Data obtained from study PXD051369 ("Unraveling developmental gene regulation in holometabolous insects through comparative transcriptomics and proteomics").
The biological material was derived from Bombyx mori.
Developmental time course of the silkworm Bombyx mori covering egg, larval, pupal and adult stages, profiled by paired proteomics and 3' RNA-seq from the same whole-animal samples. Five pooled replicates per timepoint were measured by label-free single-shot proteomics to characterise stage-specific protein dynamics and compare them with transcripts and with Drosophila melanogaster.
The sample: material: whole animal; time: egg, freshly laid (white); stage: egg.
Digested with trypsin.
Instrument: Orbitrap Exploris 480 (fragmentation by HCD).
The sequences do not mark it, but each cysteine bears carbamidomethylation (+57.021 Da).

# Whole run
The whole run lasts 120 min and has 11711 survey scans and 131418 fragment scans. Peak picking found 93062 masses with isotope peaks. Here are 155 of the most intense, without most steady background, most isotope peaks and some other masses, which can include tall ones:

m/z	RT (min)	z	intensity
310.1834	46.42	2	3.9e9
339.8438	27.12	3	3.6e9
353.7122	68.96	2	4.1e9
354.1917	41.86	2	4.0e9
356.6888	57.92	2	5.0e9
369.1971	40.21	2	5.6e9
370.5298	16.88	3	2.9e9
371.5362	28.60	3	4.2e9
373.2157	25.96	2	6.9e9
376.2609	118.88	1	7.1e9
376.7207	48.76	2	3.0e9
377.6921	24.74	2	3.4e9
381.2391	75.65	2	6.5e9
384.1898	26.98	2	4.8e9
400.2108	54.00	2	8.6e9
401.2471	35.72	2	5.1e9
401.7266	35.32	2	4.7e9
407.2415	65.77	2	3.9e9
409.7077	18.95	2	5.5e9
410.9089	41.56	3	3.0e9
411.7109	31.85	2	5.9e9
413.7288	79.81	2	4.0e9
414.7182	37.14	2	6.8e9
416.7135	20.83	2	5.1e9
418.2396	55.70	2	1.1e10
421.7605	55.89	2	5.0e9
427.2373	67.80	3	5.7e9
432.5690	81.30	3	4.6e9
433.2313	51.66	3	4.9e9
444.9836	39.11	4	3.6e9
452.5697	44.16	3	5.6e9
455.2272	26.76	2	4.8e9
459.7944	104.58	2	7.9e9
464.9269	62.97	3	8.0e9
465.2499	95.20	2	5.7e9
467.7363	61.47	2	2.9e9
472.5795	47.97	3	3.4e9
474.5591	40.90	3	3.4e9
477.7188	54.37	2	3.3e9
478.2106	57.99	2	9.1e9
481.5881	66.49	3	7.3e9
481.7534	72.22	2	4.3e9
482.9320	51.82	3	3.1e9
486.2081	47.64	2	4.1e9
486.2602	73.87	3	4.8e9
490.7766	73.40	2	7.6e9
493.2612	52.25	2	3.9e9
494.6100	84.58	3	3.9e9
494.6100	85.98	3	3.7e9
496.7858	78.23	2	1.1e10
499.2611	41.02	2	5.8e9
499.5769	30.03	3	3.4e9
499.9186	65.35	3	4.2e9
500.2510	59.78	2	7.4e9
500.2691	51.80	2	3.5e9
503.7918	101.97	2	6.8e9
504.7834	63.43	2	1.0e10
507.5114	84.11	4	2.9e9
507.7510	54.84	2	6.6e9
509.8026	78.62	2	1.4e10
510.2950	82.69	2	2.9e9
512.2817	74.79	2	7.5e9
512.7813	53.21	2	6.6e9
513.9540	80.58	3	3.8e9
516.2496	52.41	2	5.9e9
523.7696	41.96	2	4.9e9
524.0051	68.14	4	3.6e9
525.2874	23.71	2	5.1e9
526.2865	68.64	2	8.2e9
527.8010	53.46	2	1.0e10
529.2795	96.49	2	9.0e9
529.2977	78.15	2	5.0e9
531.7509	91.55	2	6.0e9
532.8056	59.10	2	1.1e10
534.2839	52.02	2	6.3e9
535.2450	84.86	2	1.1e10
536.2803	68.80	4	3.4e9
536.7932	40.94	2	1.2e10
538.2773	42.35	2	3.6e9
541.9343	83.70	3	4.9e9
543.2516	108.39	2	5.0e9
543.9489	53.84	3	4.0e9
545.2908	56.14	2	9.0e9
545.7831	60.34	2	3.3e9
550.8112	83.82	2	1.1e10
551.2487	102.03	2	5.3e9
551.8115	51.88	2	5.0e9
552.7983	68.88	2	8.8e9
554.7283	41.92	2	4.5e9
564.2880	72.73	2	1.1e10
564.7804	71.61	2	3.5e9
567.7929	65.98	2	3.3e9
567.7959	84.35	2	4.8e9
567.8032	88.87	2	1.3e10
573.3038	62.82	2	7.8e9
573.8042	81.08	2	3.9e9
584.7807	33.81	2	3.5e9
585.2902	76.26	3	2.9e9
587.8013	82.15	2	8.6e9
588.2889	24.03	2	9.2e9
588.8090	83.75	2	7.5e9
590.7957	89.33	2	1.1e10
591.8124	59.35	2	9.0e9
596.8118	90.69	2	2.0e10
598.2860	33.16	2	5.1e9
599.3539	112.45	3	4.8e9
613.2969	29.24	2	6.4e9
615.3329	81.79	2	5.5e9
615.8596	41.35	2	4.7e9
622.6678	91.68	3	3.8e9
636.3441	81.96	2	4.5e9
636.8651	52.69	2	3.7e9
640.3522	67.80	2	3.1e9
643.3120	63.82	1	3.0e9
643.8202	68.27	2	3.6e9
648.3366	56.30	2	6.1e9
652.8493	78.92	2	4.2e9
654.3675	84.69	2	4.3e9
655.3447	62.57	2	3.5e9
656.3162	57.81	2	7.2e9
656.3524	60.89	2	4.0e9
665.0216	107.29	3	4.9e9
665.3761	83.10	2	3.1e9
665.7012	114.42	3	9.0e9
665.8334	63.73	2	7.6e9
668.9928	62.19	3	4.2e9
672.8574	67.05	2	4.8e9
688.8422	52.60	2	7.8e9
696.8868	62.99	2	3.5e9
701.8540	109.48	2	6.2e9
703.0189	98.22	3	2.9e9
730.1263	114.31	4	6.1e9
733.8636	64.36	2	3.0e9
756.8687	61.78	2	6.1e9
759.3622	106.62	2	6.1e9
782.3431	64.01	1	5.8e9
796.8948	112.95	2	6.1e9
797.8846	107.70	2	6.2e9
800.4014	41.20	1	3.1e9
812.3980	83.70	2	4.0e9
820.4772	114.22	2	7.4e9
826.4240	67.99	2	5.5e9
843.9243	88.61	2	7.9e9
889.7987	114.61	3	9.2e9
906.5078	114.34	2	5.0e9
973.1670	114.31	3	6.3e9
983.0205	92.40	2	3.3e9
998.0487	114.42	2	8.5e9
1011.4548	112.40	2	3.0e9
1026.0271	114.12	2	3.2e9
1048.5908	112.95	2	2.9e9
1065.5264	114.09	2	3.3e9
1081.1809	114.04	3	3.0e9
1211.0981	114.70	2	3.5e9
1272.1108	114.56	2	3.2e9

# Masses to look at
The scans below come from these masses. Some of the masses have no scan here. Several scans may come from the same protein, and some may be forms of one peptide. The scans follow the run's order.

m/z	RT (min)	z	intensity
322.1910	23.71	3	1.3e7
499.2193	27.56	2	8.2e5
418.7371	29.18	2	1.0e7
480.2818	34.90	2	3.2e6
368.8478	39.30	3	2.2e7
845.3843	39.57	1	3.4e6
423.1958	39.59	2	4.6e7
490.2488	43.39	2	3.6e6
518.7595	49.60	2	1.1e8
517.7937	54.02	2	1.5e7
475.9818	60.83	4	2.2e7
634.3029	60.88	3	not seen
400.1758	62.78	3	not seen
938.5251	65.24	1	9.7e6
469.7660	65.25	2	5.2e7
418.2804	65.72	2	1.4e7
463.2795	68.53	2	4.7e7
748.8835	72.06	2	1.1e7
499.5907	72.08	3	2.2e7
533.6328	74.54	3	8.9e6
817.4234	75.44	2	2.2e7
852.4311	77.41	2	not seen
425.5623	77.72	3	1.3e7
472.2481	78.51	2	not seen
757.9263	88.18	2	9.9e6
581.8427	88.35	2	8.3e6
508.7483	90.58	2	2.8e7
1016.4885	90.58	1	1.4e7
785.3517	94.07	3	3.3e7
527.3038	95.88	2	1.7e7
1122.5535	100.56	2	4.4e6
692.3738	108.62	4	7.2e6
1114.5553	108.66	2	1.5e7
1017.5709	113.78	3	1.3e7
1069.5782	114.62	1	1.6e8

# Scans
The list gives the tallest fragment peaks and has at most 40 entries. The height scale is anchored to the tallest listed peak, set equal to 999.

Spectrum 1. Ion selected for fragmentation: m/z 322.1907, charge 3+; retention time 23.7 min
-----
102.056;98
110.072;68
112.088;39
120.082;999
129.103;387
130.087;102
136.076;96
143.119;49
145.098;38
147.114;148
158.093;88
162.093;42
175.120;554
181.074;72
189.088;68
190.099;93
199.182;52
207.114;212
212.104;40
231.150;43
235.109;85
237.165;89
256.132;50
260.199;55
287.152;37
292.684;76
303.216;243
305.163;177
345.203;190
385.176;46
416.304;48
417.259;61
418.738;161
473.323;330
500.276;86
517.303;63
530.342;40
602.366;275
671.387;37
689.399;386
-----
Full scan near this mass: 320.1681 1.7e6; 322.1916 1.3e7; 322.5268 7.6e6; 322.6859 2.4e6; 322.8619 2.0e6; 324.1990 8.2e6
Best candidate: KFSEGLKR - fairly high
From: Aldo-keto reductase (ald1, H9IVS0)
Fragment annotation: Imm-E (102.056), Imm-R-NH3 (112.088), Imm-F (120.082), y1-NH3 (158.093), y1 (175.120), int FS-CO (207.114), int FS (235.109), y4²⁺ (237.165), y5-H2O²⁺ (292.684), y2 (303.216), y6²⁺ (345.203), y3 (416.304), y7²⁺ (418.738), y4 (473.323), y5 (602.366), y6-H2O (671.387), y6 (689.399)

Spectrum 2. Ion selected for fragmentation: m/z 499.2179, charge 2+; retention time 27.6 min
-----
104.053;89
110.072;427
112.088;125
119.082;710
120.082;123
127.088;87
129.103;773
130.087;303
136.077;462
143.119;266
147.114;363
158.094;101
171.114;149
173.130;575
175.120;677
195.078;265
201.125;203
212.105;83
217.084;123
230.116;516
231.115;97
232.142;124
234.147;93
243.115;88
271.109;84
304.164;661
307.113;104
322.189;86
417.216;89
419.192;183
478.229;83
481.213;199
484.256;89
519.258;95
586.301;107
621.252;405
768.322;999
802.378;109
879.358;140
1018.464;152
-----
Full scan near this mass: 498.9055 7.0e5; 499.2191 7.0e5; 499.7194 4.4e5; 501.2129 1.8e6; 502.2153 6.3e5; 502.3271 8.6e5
Best candidate: TQFSDDER - fairly high
From: Coactosin-like protein (A0A8R2M3N9)
Fragment annotation: Imm-R-NH3 (112.088), Imm-F (120.082), y1-NH3 (158.094), y1 (175.120), b2-H2O (212.105), b2 (230.116), y2 (304.164), y3 (419.192), y5 (621.252), y6 (768.322), y7-NH3 (879.358)

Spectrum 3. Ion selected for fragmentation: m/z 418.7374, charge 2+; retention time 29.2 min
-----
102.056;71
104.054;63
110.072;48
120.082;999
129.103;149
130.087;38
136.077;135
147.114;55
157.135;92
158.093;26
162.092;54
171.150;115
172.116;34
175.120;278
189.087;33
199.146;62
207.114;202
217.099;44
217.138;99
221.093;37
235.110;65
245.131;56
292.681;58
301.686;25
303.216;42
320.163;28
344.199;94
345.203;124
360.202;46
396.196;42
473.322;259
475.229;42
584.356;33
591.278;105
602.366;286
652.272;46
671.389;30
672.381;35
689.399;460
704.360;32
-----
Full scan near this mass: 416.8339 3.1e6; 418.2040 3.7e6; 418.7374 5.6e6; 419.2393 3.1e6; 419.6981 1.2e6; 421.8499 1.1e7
Relative to scan 1, this peptide measures about 128.09 Da lighter. The peaks in common include scan 1's y1, y2, y4, y5, y6 and y6²⁺.
Best candidate: FSEGLKR - medium
From: Aldo-keto reductase (ald1, H9IVS0), if the peptide is right
Fragment annotation: Imm-E (102.056), Imm-F (120.082), y1-NH3 (158.093), y1 (175.120), a2 (207.114), b2-H2O (217.099), b2 (235.110), y5-H2O²⁺ (292.681), y5²⁺ (301.686), y2 (303.216), y6²⁺ (345.203), y4 (473.322), y5-H2O (584.356), y5 (602.366), y6-H2O (671.389), y6 (689.399)

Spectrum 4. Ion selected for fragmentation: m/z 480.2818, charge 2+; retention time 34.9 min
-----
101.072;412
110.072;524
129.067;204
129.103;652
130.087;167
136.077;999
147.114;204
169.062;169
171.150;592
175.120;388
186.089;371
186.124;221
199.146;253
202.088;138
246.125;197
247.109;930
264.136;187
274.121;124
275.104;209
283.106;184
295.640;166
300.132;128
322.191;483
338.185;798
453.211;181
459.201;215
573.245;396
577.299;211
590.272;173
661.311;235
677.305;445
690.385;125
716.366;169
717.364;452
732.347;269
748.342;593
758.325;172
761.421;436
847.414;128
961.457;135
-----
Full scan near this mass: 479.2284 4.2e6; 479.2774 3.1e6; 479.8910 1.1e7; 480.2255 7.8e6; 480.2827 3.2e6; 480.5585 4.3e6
Best candidate: VVALSQNTK - high
From: Ubiquinone biosynthesis monooxygenase COQ6, mitochondrial (coq6, A0A8R2G905)
Fragment annotation: Imm-Q (101.072), y1-H2O (129.103), y1-NH3 (130.087), y1 (147.114), a2 (171.150), b2 (199.146), y5 (577.299), y6 (690.385), y7 (761.421)

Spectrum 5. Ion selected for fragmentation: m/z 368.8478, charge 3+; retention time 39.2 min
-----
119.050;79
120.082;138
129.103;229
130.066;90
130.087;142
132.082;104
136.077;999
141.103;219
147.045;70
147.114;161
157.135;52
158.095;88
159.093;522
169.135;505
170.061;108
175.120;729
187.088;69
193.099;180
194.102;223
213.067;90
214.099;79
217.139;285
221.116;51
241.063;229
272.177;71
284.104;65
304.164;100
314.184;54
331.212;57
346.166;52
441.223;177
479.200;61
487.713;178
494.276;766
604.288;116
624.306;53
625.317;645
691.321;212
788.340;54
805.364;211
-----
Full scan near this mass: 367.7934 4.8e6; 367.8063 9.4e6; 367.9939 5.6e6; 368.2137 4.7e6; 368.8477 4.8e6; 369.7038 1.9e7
Best candidate: LWNSYHER - high
From: Aldo-keto reductase (ald1, H9IVS0)
Fragment annotation: Imm-Y (136.077), y1-NH3 (158.095), Imm-W (159.093), y1 (175.120), y3²⁺ (221.116), a2 (272.177), y2 (304.164), y5²⁺ (346.166), y3 (441.223), y7-NH3²⁺ (487.713), y4 (604.288), y5 (691.321), y6-NH3 (788.340), y6 (805.364)

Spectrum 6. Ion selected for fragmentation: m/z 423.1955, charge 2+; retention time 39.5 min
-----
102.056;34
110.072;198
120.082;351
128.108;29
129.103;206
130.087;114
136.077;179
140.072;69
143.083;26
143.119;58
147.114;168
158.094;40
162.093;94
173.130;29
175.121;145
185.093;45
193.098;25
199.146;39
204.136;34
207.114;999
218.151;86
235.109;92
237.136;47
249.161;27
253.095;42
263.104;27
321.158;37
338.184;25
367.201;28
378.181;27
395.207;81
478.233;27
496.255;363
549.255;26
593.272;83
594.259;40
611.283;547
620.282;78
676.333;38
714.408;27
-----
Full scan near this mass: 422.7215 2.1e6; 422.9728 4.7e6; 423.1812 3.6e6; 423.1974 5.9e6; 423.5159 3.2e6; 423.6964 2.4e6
Best candidate: SFDTGYR - high
From: Aldo-keto reductase (ald1, H9IVS0)
Fragment annotation: Imm-F (120.082), Imm-Y (136.077), y1-NH3 (158.094), y1 (175.121), a2 (207.114), b2 (235.109), int FD (263.104), y2-NH3 (321.158), y2 (338.184), y3-NH3 (378.181), y3 (395.207), y4 (496.255), y5-H2O (593.272), y5-NH3 (594.259), y5 (611.283)

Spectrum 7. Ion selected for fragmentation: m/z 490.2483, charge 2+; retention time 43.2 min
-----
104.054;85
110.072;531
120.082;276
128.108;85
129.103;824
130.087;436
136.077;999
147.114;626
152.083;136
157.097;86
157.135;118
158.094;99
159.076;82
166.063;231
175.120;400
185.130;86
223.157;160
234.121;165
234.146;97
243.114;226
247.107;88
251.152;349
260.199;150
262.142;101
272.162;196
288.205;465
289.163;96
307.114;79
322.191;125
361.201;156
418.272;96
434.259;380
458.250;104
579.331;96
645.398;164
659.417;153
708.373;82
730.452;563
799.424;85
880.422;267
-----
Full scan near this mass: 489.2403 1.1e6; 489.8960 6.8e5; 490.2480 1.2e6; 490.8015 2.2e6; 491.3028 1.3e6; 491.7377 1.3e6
Best candidate: VGDEYLQR - high
From: Protein 5NUC (A0A8R2HQZ0)
Fragment annotation: a2 (129.103), Imm-Y (136.077), b2 (157.097), y1-NH3 (158.094), y1 (175.120), y4 (579.331), y5 (708.373), y7 (880.422)
Further peaks fit a co-eluting peptide: LHALQTGLK [z=2] - y1 (147.114), b2 (251.152), y2 (260.199), b3 (322.191), y4 (418.272), y6 (659.417), y7 (730.452)

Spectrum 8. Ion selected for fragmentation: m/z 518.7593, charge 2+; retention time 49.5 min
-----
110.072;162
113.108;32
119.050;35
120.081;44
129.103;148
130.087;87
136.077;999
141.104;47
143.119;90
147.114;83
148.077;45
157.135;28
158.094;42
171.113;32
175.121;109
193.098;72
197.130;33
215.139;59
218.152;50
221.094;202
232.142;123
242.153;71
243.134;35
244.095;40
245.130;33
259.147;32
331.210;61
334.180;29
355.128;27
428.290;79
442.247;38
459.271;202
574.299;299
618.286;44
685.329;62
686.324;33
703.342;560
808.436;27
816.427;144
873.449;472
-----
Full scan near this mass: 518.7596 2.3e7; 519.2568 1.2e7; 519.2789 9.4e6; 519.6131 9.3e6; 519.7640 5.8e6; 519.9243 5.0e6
Best candidate: YGIEDQVGR - high
From: Aldo-keto reductase (ald1, H9IVS0)
Fragment annotation: Imm-Y (136.077), int GI-CO (143.119), y1-NH3 (158.094), int GI (171.113), y1 (175.121), a2 (193.098), int IE-CO (215.139), b2 (221.094), y2 (232.142), int IE (243.134), int DQ (244.095), y3 (331.210), b3 (334.180), y4-NH3 (442.247), y4 (459.271), y5 (574.299), y6-H2O (685.329), y6 (703.342), y7 (816.427), y8 (873.449)

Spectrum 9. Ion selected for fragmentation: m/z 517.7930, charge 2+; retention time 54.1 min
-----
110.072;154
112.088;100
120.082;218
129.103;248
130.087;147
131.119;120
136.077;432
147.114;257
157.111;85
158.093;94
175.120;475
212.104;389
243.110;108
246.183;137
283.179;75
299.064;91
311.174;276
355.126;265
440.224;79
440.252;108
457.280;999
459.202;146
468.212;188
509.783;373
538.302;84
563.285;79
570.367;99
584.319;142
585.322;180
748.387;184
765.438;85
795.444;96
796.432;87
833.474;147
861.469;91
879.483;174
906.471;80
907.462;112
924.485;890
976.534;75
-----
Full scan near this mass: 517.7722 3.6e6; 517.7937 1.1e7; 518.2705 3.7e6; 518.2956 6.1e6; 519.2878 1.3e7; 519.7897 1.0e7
Best candidate: RNLAEYLR - fairly high
From: Proteasome subunit beta (A0A8R2ALT7)
Fragment annotation: Imm-R-NH3 (112.088), Imm-Y (136.077), y1-NH3 (158.093), y1 (175.120), y4-NH3 (563.285), b5 (584.319)

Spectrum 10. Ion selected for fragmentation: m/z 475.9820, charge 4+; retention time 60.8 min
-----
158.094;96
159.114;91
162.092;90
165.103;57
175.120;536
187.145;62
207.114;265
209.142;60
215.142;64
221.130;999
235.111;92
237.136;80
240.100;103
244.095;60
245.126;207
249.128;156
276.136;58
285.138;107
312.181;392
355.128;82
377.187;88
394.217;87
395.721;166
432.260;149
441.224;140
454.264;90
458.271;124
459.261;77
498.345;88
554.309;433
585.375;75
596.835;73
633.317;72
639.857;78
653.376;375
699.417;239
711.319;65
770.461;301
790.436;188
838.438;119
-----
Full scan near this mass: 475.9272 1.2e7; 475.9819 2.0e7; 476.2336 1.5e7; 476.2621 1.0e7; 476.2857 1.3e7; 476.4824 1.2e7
Best candidate: TFQQDQDTFHVIEHR - high
From: Tetraspanin (732926, Q1HQ39)
Fragment annotation: y1-NH3 (158.094), y1 (175.120), int HV-CO (209.142), a2 (221.130), int HV (237.136), int QD (244.095), b2 (249.128), int FQ (276.136), int FH (285.138), y2 (312.181), b3 (377.187), y6²⁺ (395.721), y3 (441.224), y4 (554.309), y5 (653.376), y6 (790.436)
Further peaks fit a co-eluting peptide: FSVANHANSPLIR [z=3] - b2 (235.111), y4 (498.345), y5 (585.375), y6 (699.417), y7 (770.461)

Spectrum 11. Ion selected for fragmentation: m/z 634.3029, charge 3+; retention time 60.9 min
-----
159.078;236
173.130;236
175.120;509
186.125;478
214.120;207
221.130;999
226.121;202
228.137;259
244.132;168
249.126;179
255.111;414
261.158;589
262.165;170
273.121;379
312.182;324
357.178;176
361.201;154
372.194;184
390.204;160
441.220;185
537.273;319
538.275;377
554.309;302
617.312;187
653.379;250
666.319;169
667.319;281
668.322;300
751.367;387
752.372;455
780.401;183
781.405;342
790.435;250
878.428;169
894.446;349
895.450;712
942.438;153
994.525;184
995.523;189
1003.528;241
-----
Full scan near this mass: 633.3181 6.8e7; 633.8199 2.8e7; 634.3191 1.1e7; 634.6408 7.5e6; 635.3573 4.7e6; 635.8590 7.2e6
Same neutral mass as scan 10, at another charge and at about the same time. Recurring here: scan 10's b2, y1, y2, y3, y4, y5 and y6.
Best candidate: TFQQDQDTFHVIEHR - fairly high
From: Tetraspanin (732926, Q1HQ39)
Fragment annotation: y1 (175.120), a2 (221.130), b2 (249.126), y2 (312.182), y3 (441.220), y4 (554.309), y5 (653.379), y6 (790.435)
Further peaks fit a co-eluting peptide: GTNVNLEFENK [z=2] - b2 (159.078), y2 (261.158), b3 (273.121), y3 (390.204), y4 (537.273), y5 (666.319)

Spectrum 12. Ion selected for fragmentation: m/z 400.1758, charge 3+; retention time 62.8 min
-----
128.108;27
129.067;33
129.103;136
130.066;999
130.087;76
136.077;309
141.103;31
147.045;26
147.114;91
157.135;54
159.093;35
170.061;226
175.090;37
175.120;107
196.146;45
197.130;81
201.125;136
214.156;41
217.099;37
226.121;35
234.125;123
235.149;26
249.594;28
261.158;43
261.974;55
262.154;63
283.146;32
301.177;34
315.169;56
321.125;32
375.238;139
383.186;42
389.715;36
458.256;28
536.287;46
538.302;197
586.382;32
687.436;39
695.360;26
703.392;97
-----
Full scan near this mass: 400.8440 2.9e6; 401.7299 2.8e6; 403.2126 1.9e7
Best candidate: not identified

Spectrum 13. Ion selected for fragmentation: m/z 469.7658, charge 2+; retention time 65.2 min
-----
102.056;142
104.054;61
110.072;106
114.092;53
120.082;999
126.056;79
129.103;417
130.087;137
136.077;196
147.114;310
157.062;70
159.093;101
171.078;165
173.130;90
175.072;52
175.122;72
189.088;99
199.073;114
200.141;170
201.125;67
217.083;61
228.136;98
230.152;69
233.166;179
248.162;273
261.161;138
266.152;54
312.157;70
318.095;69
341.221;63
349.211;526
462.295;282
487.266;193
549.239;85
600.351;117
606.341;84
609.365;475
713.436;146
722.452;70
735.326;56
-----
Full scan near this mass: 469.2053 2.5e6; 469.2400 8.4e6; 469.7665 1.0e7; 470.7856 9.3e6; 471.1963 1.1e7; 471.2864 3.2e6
Best candidate: ESIFITTK - high
From: Aldo-keto reductase (ald1, H9IVS0)
Fragment annotation: a1 (102.056), Imm-F (120.082), y1-H2O (129.103), y1-NH3 (130.087), y1 (147.114), int SI-CO (173.130), a2 (189.088), b2-H2O (199.073), int SI (201.125), b2 (217.083), y2-H2O (230.152), int IF-CO (233.166), y2 (248.162), int IF (261.161), b3-H2O (312.157), y3 (349.211), y4 (462.295), y5 (609.365), y6 (722.452)

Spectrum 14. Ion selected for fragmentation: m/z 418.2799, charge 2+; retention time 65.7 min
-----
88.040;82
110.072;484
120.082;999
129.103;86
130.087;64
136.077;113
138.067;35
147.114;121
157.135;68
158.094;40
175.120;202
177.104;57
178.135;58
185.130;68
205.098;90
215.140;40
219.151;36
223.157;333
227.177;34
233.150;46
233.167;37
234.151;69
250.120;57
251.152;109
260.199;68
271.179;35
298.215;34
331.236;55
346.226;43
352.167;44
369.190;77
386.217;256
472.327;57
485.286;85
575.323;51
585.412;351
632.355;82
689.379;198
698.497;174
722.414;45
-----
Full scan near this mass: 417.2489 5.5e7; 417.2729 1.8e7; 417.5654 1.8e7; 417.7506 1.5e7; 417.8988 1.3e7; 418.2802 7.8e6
Best candidate: HILLALR - high
From: Histone H2A (H2AX-L, B9X1S6)
Fragment annotation: Imm-H (110.072), y1-NH3 (158.094), y1 (175.120), a2 (223.157), b2 (251.152), y2-NH3 (271.179), int LLA (298.215), b3-H2O (346.226), y4 (472.327), y5 (585.412), y6 (698.497)

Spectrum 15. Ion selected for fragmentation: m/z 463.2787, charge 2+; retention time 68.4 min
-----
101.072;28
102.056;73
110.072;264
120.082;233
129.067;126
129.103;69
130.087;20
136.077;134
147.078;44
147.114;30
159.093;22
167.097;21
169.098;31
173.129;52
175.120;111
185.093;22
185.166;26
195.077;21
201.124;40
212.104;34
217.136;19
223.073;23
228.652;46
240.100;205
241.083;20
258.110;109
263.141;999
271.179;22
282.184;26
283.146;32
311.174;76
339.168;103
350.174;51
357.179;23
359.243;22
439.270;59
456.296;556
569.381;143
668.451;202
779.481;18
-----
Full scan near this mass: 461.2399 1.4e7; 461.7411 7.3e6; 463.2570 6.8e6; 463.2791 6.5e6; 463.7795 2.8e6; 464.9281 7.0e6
Best candidate: EQVIPALR - high
From: Aldo-keto reductase (ald1, H9IVS0)
Fragment annotation: Imm-Q (101.072), a1 (102.056), int PA (169.098), y1 (175.120), y4²⁺ (228.652), b2-H2O (240.100), b2-NH3 (241.083), b2 (258.110), y2-NH3 (271.179), int IPA (282.184), b3-H2O (339.168), b3 (357.179), y3 (359.243), y4-NH3 (439.270), y4 (456.296), y5 (569.381), y6 (668.451), y7-NH3 (779.481)

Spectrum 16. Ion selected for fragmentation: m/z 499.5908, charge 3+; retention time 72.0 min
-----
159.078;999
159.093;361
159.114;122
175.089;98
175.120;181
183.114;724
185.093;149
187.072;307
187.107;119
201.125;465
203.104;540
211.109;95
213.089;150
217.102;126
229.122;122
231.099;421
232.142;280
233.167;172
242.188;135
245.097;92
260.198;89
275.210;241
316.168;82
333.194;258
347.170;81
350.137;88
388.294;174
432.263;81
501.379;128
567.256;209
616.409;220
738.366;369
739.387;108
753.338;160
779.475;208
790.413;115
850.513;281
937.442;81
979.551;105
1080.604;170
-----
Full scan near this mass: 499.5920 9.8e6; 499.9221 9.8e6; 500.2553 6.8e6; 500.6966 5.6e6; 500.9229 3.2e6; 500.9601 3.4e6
Best candidate: DATETEAYDILKK - high
From: Proteasome subunit beta (A0A8R2ALT7)
Fragment annotation: a2 (159.078), b2 (187.072), y2 (275.210), int AYD (350.137), y3 (388.294), y4 (501.379), y5 (616.409), y6 (779.475), y7 (850.513), y8 (979.551), y9 (1080.604)

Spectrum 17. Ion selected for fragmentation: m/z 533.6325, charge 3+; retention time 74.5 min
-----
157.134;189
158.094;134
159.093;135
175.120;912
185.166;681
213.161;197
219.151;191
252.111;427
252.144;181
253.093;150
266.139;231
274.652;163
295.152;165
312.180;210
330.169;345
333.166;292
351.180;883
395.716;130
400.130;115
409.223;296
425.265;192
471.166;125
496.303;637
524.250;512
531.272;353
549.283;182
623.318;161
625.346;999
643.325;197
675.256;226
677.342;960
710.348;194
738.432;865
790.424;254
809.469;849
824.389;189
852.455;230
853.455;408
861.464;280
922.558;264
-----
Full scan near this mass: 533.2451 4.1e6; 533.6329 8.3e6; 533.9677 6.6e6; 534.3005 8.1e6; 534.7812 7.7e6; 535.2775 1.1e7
Best candidate: HNVPTQLAIEALHR - high
From: Ubiquinone biosynthesis monooxygenase COQ6, mitochondrial (coq6, A0A8R2G905)
Fragment annotation: y1-NH3 (158.094), y1 (175.120), b2 (252.111), b5-H2O²⁺ (266.139), y2-NH3 (295.152), y2 (312.180), b6-H2O²⁺ (330.169), b3-H2O (333.166), b3 (351.180), b7²⁺ (395.716), y3 (425.265), y4 (496.303), b5-H2O (531.272), b5 (549.283), y5 (625.346), b6 (677.342), y6 (738.432), b7 (790.424), y7 (809.469), b8 (861.464), y8 (922.558)

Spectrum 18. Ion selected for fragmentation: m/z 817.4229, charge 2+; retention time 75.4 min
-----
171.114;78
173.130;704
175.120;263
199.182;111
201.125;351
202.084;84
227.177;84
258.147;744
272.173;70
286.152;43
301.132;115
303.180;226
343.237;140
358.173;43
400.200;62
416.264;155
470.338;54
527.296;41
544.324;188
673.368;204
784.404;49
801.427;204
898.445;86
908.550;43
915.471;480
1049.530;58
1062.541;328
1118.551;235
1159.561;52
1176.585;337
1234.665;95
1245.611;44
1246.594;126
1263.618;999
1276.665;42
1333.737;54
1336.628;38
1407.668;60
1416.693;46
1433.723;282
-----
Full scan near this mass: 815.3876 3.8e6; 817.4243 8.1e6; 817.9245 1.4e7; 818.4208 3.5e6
Best candidate: SIGISNFNQEQIQR - high
From: Aldo-keto reductase (ald1, H9IVS0)
Fragment annotation: int IG (171.114), a2 (173.130), y1 (175.120), b2 (201.125), int SN (202.084), b3 (258.147), y2-NH3 (286.152), y2 (303.180), y3 (416.264), y4-NH3 (527.296), y4 (544.324), y5 (673.368), y6-NH3 (784.404), y6 (801.427), y7-NH3 (898.445), y7 (915.471), y8 (1062.541), y9-NH3 (1159.561), y9 (1176.585), y10-H2O (1245.611), y10-NH3 (1246.594), y10 (1263.618), y12-NH3 (1416.693), y12 (1433.723)

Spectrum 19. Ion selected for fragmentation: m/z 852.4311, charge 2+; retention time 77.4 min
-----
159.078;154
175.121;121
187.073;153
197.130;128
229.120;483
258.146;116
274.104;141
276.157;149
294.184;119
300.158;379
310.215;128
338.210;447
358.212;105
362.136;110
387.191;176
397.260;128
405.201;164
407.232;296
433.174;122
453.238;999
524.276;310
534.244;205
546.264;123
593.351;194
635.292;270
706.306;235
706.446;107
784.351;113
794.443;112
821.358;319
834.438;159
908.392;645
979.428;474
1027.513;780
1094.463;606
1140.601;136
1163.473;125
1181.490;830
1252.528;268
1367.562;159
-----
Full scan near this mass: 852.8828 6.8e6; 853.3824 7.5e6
Best candidate: IADYTLPNSEEINPK - fairly high
From: Ubiquinone biosynthesis monooxygenase COQ6, mitochondrial (coq6, A0A8R2G905)
Fragment annotation: b3 (300.158), y3 (358.212), b5-H2O (546.264), y9 (1027.513), y10 (1140.601)

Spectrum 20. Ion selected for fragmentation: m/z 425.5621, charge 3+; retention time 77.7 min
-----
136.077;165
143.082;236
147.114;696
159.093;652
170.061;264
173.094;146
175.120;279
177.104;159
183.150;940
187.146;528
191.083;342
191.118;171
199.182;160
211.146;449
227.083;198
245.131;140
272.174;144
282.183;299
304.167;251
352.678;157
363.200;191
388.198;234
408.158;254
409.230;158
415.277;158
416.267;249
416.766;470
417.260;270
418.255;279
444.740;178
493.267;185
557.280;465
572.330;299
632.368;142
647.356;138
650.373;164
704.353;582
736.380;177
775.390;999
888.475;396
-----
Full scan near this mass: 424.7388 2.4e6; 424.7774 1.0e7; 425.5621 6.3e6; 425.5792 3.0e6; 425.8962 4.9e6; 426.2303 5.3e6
Best candidate: AAFPLAFGHSTR - high
From: Ubiquinone biosynthesis monooxygenase COQ6, mitochondrial (coq6, A0A8R2G905)
Fragment annotation: b2 (143.082), y1 (175.120), int PLA (282.183), y6²⁺ (352.678), y3 (363.200), y7²⁺ (388.198), y8²⁺ (444.740), y9²⁺ (493.267), y5 (557.280), y6 (704.353), y7 (775.390), y8 (888.475)

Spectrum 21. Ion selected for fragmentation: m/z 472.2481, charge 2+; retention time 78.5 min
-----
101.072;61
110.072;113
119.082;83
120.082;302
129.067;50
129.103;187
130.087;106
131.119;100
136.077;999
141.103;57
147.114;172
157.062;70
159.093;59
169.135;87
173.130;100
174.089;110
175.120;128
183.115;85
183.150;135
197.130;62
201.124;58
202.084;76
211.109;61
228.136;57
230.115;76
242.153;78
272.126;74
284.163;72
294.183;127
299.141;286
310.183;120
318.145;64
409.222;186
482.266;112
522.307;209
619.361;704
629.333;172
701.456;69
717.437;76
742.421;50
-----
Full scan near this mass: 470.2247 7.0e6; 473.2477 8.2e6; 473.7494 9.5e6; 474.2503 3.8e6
Best candidate: NSLFSTFK - fairly high
From: Ubiquinone biosynthesis monooxygenase COQ6, mitochondrial (coq6, A0A8R2G905)
Fragment annotation: Imm-F (120.082), y1-H2O (129.103), y1-NH3 (130.087), y1 (147.114), a2 (174.089), b2 (202.084), y2 (294.183), y4 (482.266), y5 (629.333), y6 (742.421)

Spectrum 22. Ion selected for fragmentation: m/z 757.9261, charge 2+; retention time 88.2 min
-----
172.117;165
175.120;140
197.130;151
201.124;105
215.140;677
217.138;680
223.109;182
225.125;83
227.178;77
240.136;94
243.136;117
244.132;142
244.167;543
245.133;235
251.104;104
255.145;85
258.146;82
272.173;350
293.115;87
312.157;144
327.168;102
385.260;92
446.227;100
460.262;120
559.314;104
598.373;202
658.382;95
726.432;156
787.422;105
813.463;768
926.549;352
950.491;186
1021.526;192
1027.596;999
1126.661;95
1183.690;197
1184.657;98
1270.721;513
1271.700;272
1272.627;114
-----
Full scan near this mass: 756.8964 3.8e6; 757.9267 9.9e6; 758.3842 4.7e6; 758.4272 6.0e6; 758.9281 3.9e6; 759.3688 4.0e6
Best candidate: MLSGVTISQGGVIPR - high
From: Histone H2A (H2AX-L, B9X1S6)
Fragment annotation: y1 (175.120), int TI-H2O (197.130), int LS (201.124), int TI (215.140), a2 (217.138), int LSG-H2O (240.136), int SGV (244.132), b2 (245.133), y2-NH3 (255.145), int LSG (258.146), y2 (272.173), y3 (385.260), y6 (598.373), y7 (726.432), y8 (813.463), y9 (926.549), y10 (1027.596), y11 (1126.661), y12 (1183.690), y13 (1270.721)

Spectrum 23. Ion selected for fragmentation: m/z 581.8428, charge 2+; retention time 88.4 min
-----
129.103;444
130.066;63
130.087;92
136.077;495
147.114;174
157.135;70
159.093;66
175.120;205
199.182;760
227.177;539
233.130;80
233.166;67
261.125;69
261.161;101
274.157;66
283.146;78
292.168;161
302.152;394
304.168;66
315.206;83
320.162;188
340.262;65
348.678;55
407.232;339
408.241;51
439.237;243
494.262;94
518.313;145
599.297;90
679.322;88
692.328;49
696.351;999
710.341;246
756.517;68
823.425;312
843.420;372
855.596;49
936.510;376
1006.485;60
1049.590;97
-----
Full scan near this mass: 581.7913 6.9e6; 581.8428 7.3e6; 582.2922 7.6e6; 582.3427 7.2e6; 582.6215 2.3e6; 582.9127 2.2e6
Best candidate: ILLLESSPYK - high
From: Ubiquinone biosynthesis monooxygenase COQ6, mitochondrial (coq6, A0A8R2G905)
Fragment annotation: y1-H2O (129.103), y1-NH3 (130.087), Imm-Y (136.077), y1 (147.114), a2 (199.182), b2 (227.177), int PY-CO (233.130), int PY (261.125), y2-H2O (292.168), b3 (340.262), y3 (407.232), y4 (494.262), y6-H2O (692.328), y6 (710.341), y7 (823.425), y8 (936.510), y9 (1049.590)

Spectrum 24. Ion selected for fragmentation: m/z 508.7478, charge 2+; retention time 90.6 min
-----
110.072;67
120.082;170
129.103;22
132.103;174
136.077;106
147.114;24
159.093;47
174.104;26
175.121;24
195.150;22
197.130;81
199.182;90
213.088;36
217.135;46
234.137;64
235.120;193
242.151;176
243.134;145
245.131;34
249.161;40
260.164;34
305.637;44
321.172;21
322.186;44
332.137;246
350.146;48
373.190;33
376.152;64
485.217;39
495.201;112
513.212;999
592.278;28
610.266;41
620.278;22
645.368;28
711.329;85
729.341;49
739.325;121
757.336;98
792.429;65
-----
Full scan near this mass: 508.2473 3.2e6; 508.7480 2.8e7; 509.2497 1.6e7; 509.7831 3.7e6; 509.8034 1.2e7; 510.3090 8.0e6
Best candidate: HPDYPFQL - high
From: Aldo-keto reductase (ald1, H9IVS0)
Fragment annotation: Imm-H (110.072), Imm-F (120.082), y1 (132.103), Imm-Y (136.077), int PD (213.088), int PF-CO (217.135), b2 (235.120), y2-H2O (242.151), y2-NH3 (243.134), int PF (245.131), y2 (260.164), b5²⁺ (305.637), b3-H2O (332.137), b3 (350.146), int PFQ (373.190), int PDY (376.152), a4 (485.217), b4-H2O (495.201), b4 (513.212), b5 (610.266), int PDYPF (620.278), a6 (729.341), b6-H2O (739.325), b6 (757.336)

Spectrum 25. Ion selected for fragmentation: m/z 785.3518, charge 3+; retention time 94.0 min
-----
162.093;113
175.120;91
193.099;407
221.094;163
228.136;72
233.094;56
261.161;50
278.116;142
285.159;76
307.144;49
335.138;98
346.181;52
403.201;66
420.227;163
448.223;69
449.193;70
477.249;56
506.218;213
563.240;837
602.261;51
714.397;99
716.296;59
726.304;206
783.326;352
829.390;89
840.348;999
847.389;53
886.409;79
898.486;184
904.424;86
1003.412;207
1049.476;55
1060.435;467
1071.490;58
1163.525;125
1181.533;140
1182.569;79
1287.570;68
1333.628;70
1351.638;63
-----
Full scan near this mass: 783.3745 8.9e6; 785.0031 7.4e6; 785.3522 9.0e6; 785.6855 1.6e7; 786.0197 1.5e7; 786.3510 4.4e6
Best candidate: GYGGLGDGGLGYGGLGYGGYGGGCGR - medium
Fragment annotation: y1 (175.120), a2 (193.099), b2 (221.094), int GGL (228.136), b3 (278.116), int GGLG (285.159), a4 (307.144), b4 (335.138), a5 (420.227), b5 (448.223), y4 (449.193), y5 (506.218), y6 (563.240), b7-H2O (602.261), y7 (726.304), y8 (783.326), b10-H2O (829.390), y9 (840.348), b11-H2O (886.409), b11 (904.424), y10 (1003.412), b12-H2O (1049.476), y11 (1060.435), b14-H2O (1163.525), b14 (1181.533), y14 (1287.570), b16-H2O (1333.628), b16 (1351.638)

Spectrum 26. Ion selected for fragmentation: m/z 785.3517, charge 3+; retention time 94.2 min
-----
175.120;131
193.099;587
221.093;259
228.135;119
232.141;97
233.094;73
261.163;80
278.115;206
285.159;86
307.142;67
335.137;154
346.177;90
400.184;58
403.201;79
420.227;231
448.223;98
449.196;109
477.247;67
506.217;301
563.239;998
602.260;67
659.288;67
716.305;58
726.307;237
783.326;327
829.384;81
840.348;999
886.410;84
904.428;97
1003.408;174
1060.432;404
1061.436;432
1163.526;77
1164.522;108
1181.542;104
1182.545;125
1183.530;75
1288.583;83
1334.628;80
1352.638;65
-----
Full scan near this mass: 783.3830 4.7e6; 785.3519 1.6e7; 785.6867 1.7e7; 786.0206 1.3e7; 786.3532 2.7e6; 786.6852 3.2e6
Best candidate: GYGGLGDGGLGYGGLGYGGYGGGCGR - medium
Fragment annotation: y1 (175.120), a2 (193.099), b2 (221.093), int GGL (228.135), y2 (232.141), b3 (278.115), int GGLG (285.159), a4 (307.142), b4 (335.137), a5 (420.227), b5 (448.223), y4 (449.196), y5 (506.217), y6 (563.239), b7-H2O (602.260), b8-H2O (659.288), b9-H2O (716.305), y7 (726.307), y8 (783.326), b10-H2O (829.384), y9 (840.348), b11-H2O (886.410), b11 (904.428), y10 (1003.408), y11 (1060.432), y11 13C (1061.436), b14-H2O (1163.526), b14-H2O 13C (1164.522)

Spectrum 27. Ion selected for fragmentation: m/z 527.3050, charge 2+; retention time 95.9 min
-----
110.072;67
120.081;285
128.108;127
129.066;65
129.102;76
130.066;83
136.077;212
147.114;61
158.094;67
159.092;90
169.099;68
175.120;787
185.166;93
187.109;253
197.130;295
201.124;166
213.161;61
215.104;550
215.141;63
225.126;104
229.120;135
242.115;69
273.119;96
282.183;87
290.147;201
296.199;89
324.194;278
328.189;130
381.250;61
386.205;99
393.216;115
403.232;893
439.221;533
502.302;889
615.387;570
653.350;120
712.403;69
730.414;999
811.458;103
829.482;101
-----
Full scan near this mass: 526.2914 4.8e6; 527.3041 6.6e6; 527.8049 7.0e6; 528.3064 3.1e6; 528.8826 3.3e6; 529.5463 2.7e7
Best candidate: (-18.01)-EIVDLVLDR - medium
From: Tubulin alpha chain (P52273), if the peptide is right
Fragment annotation: y1-NH3 (158.094), y1 (175.120), int IV-CO (185.166), int VD-CO (187.109), a2 (197.130), int DL-CO (201.124), int IV (213.161), int VD (215.104), b2 (225.126), int DL (229.120), y2-NH3 (273.119), y2 (290.147), a3 (296.199), b3 (324.194), int IVD (328.189), y3-NH3 (386.205), y3 (403.232), b4 (439.221), y4 (502.302), y5 (615.387), y6-H2O (712.403), y6 (730.414), y7 (829.482)

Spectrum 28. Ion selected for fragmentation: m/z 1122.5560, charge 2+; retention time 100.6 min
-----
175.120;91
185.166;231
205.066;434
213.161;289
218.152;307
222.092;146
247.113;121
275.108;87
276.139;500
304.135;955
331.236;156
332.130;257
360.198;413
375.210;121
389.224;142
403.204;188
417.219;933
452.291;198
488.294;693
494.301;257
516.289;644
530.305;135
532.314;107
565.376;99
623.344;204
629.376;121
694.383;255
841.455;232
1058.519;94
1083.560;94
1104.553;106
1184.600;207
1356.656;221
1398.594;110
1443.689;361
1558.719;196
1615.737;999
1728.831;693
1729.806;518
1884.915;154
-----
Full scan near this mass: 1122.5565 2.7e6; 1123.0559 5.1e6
Best candidate: LVM(+15.99)GVIGDSGDTNQFAEYIAK - high
From: Proteasome subunit beta (A0A8R2ALT7)
Fragment annotation: a2 (185.166), int M(+15.99)G (205.066), b2 (213.161), y2 (218.152), int VM(+15.99) (247.113), int VM(+15.99)G (304.135), y3 (331.236), b3 (360.198), a4 (389.224), int VM(+15.99)GV (403.204), b4 (417.219), b5-CH4SO (452.291), a5 (488.294), y4 (494.301), b5 (516.289), b6-CH4SO (565.376), y5 (623.344), b6 (629.376), y6 (694.383), y7 (841.455), y9 (1083.560), y10 (1184.600), y12 (1356.656), y13 (1443.689), y14 (1558.719), y15 (1615.737), y16 (1728.831), y18 (1884.915)

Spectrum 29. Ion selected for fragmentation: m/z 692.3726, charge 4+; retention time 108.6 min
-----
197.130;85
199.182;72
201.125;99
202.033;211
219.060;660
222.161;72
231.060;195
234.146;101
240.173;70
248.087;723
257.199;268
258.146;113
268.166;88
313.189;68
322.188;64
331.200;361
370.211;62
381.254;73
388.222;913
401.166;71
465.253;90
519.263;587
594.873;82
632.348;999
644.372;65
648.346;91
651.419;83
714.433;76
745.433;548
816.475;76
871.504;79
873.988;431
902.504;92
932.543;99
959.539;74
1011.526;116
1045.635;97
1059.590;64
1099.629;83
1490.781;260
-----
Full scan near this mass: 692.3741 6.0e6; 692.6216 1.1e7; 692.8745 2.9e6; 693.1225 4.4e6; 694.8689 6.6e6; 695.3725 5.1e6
Best candidate: unknown

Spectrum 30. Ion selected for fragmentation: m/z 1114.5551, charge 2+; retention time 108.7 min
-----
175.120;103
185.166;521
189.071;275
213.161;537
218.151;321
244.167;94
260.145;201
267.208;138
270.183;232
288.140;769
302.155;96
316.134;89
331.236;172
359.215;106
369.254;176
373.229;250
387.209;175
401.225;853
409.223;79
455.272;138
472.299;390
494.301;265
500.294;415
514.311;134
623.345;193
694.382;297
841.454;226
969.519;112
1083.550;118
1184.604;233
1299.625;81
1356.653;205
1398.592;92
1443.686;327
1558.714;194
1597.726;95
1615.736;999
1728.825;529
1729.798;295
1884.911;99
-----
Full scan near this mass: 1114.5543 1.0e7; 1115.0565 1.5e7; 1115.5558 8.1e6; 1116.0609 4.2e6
Against scan 28, the neutral mass is about 16.00 Da lighter. The peaks in common include scan 28's y9, y10, y12, y13, y14, y15, y16 and y18. Shifted by that mass: that scan's b4 to 401.225, b5 to 500.294.
Best candidate: LVMGVIGDSGDTNQFAEYIAK - high
From: Proteasome subunit beta (A0A8R2ALT7)
Fragment annotation: a2 (185.166), int MG (189.071), b2 (213.161), y2 (218.151), int GVI (270.183), int VMG (288.140), y3 (331.236), a4 (373.229), int VMGV (387.209), b4 (401.225), a5 (472.299), y4 (494.301), b5 (500.294), y5 (623.345), y6 (694.382), y7 (841.454), y8 (969.519), y9 (1083.550), y10 (1184.604), y11 (1299.625), y12 (1356.653), y13 (1443.686), y14 (1558.714), y15-H2O (1597.726), y15 (1615.736), y16 (1728.825), y18 (1884.911)

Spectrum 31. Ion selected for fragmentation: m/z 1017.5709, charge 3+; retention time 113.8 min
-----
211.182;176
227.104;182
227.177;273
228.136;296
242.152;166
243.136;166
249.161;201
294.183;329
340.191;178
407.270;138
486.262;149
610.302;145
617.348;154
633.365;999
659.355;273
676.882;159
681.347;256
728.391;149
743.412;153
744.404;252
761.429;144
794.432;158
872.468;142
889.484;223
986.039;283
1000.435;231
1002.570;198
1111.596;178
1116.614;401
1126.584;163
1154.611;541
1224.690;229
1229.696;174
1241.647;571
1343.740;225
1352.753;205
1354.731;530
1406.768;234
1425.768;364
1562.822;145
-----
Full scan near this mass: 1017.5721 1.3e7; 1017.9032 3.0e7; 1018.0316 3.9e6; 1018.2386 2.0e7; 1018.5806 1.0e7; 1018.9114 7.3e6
Best candidate: IIDSGLEKPSALQIELNLNLQQPELFK - high
From: Aldo-keto reductase (ald1, H9IVS0)
Fragment annotation: int PE (227.104), b2 (227.177), int LN (228.136), int LQ (242.152), int LE (243.136), y2 (294.183), int PEL (340.191), y3 (407.270), b5 (486.262), y5 (633.365), b13²⁺ (676.882), b7 (728.391), y6-H2O (743.412), y6-NH3 (744.404), y6 (761.429), y7-NH3 (872.468), y7 (889.484), y8 (1002.570), b11 (1111.596), y9 (1116.614), b12 (1224.690), y10 (1229.696), y11 (1343.740), b13 (1352.753)

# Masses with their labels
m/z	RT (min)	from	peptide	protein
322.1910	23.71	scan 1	KFSEGLKR	ald1
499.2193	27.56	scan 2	TQFSDDER	Coactosin-like protein (A0A8R2M3N9)
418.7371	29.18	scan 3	FSEGLKR (uncertain)	ald1, if the peptide is right
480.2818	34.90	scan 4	VVALSQNTK	coq6
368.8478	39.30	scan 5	LWNSYHER	ald1
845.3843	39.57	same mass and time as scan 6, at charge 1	SFDTGYR	ald1
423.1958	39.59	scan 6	SFDTGYR	ald1
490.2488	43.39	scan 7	VGDEYLQR	Protein 5NUC (A0A8R2HQZ0)
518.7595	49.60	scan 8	YGIEDQVGR	ald1
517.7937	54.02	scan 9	RNLAEYLR	Proteasome subunit beta (A0A8R2ALT7)
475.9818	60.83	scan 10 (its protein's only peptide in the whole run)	TFQQDQDTFHVIEHR	Tetraspanin (Q1HQ39) (rests on one peptide)
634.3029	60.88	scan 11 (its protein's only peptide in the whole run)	TFQQDQDTFHVIEHR	Tetraspanin (Q1HQ39) (rests on one peptide)
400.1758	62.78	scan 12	unlabelled	-
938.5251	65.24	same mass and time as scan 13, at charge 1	ESIFITTK	ald1
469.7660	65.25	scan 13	ESIFITTK	ald1
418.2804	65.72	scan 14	HILLALR	H2AX-L
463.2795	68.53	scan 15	EQVIPALR	ald1
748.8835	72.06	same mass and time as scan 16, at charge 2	DATETEAYDILKK	Proteasome subunit beta (A0A8R2ALT7)
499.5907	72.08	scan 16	DATETEAYDILKK	Proteasome subunit beta (A0A8R2ALT7)
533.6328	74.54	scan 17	HNVPTQLAIEALHR	coq6
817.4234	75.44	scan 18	SIGISNFNQEQIQR	ald1
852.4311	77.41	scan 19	IADYTLPNSEEINPK	coq6
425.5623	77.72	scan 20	AAFPLAFGHSTR	coq6
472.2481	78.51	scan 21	NSLFSTFK	coq6
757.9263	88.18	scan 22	MLSGVTISQGGVIPR	H2AX-L
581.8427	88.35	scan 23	ILLLESSPYK	coq6
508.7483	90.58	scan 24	HPDYPFQL	ald1
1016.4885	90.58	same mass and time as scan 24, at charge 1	HPDYPFQL	ald1
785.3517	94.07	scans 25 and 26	GYGGLGDGGLGYGGLGYGGYGGGCGR (uncertain)	-
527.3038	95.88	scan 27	(-18.01)-EIVDLVLDR (uncertain)	Tubulin alpha chain (P52273), if the peptide is right
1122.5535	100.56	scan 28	LVM(+15.99)GVIGDSGDTNQFAEYIAK	Proteasome subunit beta (A0A8R2ALT7)
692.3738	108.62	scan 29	unlabelled	-
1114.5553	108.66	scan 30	LVMGVIGDSGDTNQFAEYIAK	Proteasome subunit beta (A0A8R2ALT7)
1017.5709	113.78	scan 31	IIDSGLEKPSALQIELNLNLQQPELFK	ald1
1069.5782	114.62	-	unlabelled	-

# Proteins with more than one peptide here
- Scans 1, 5, 6, 8, 13, 15, 18, 24 and 31: 9 peptides of Aldo-keto reductase (ald1, H9IVS0). These scans cover residues 86-94, 99-130, 182-222, 316-322 and 332-339 of its 340 residues. Scan 3 may belong here too.
- Scans 4, 17, 19, 20, 21 and 23: 6 peptides of Ubiquinone biosynthesis monooxygenase COQ6, mitochondrial (coq6, A0A8R2G905). These scans cover residues 61-78, 90-98, 177-191, 347-358 and 422-435 of its 471 residues.
- Scans 9, 16, 28 and 30: 3 peptides of Proteasome subunit beta (A0A8R2ALT7). These scans cover residues 47-67, 91-98 and 155-167 of its 205 residues.
- Scans 14 and 22: 2 peptides of Histone H2A (H2AX-L, B9X1S6). These scans cover residues 80-86 and 94-108 of its 136 residues.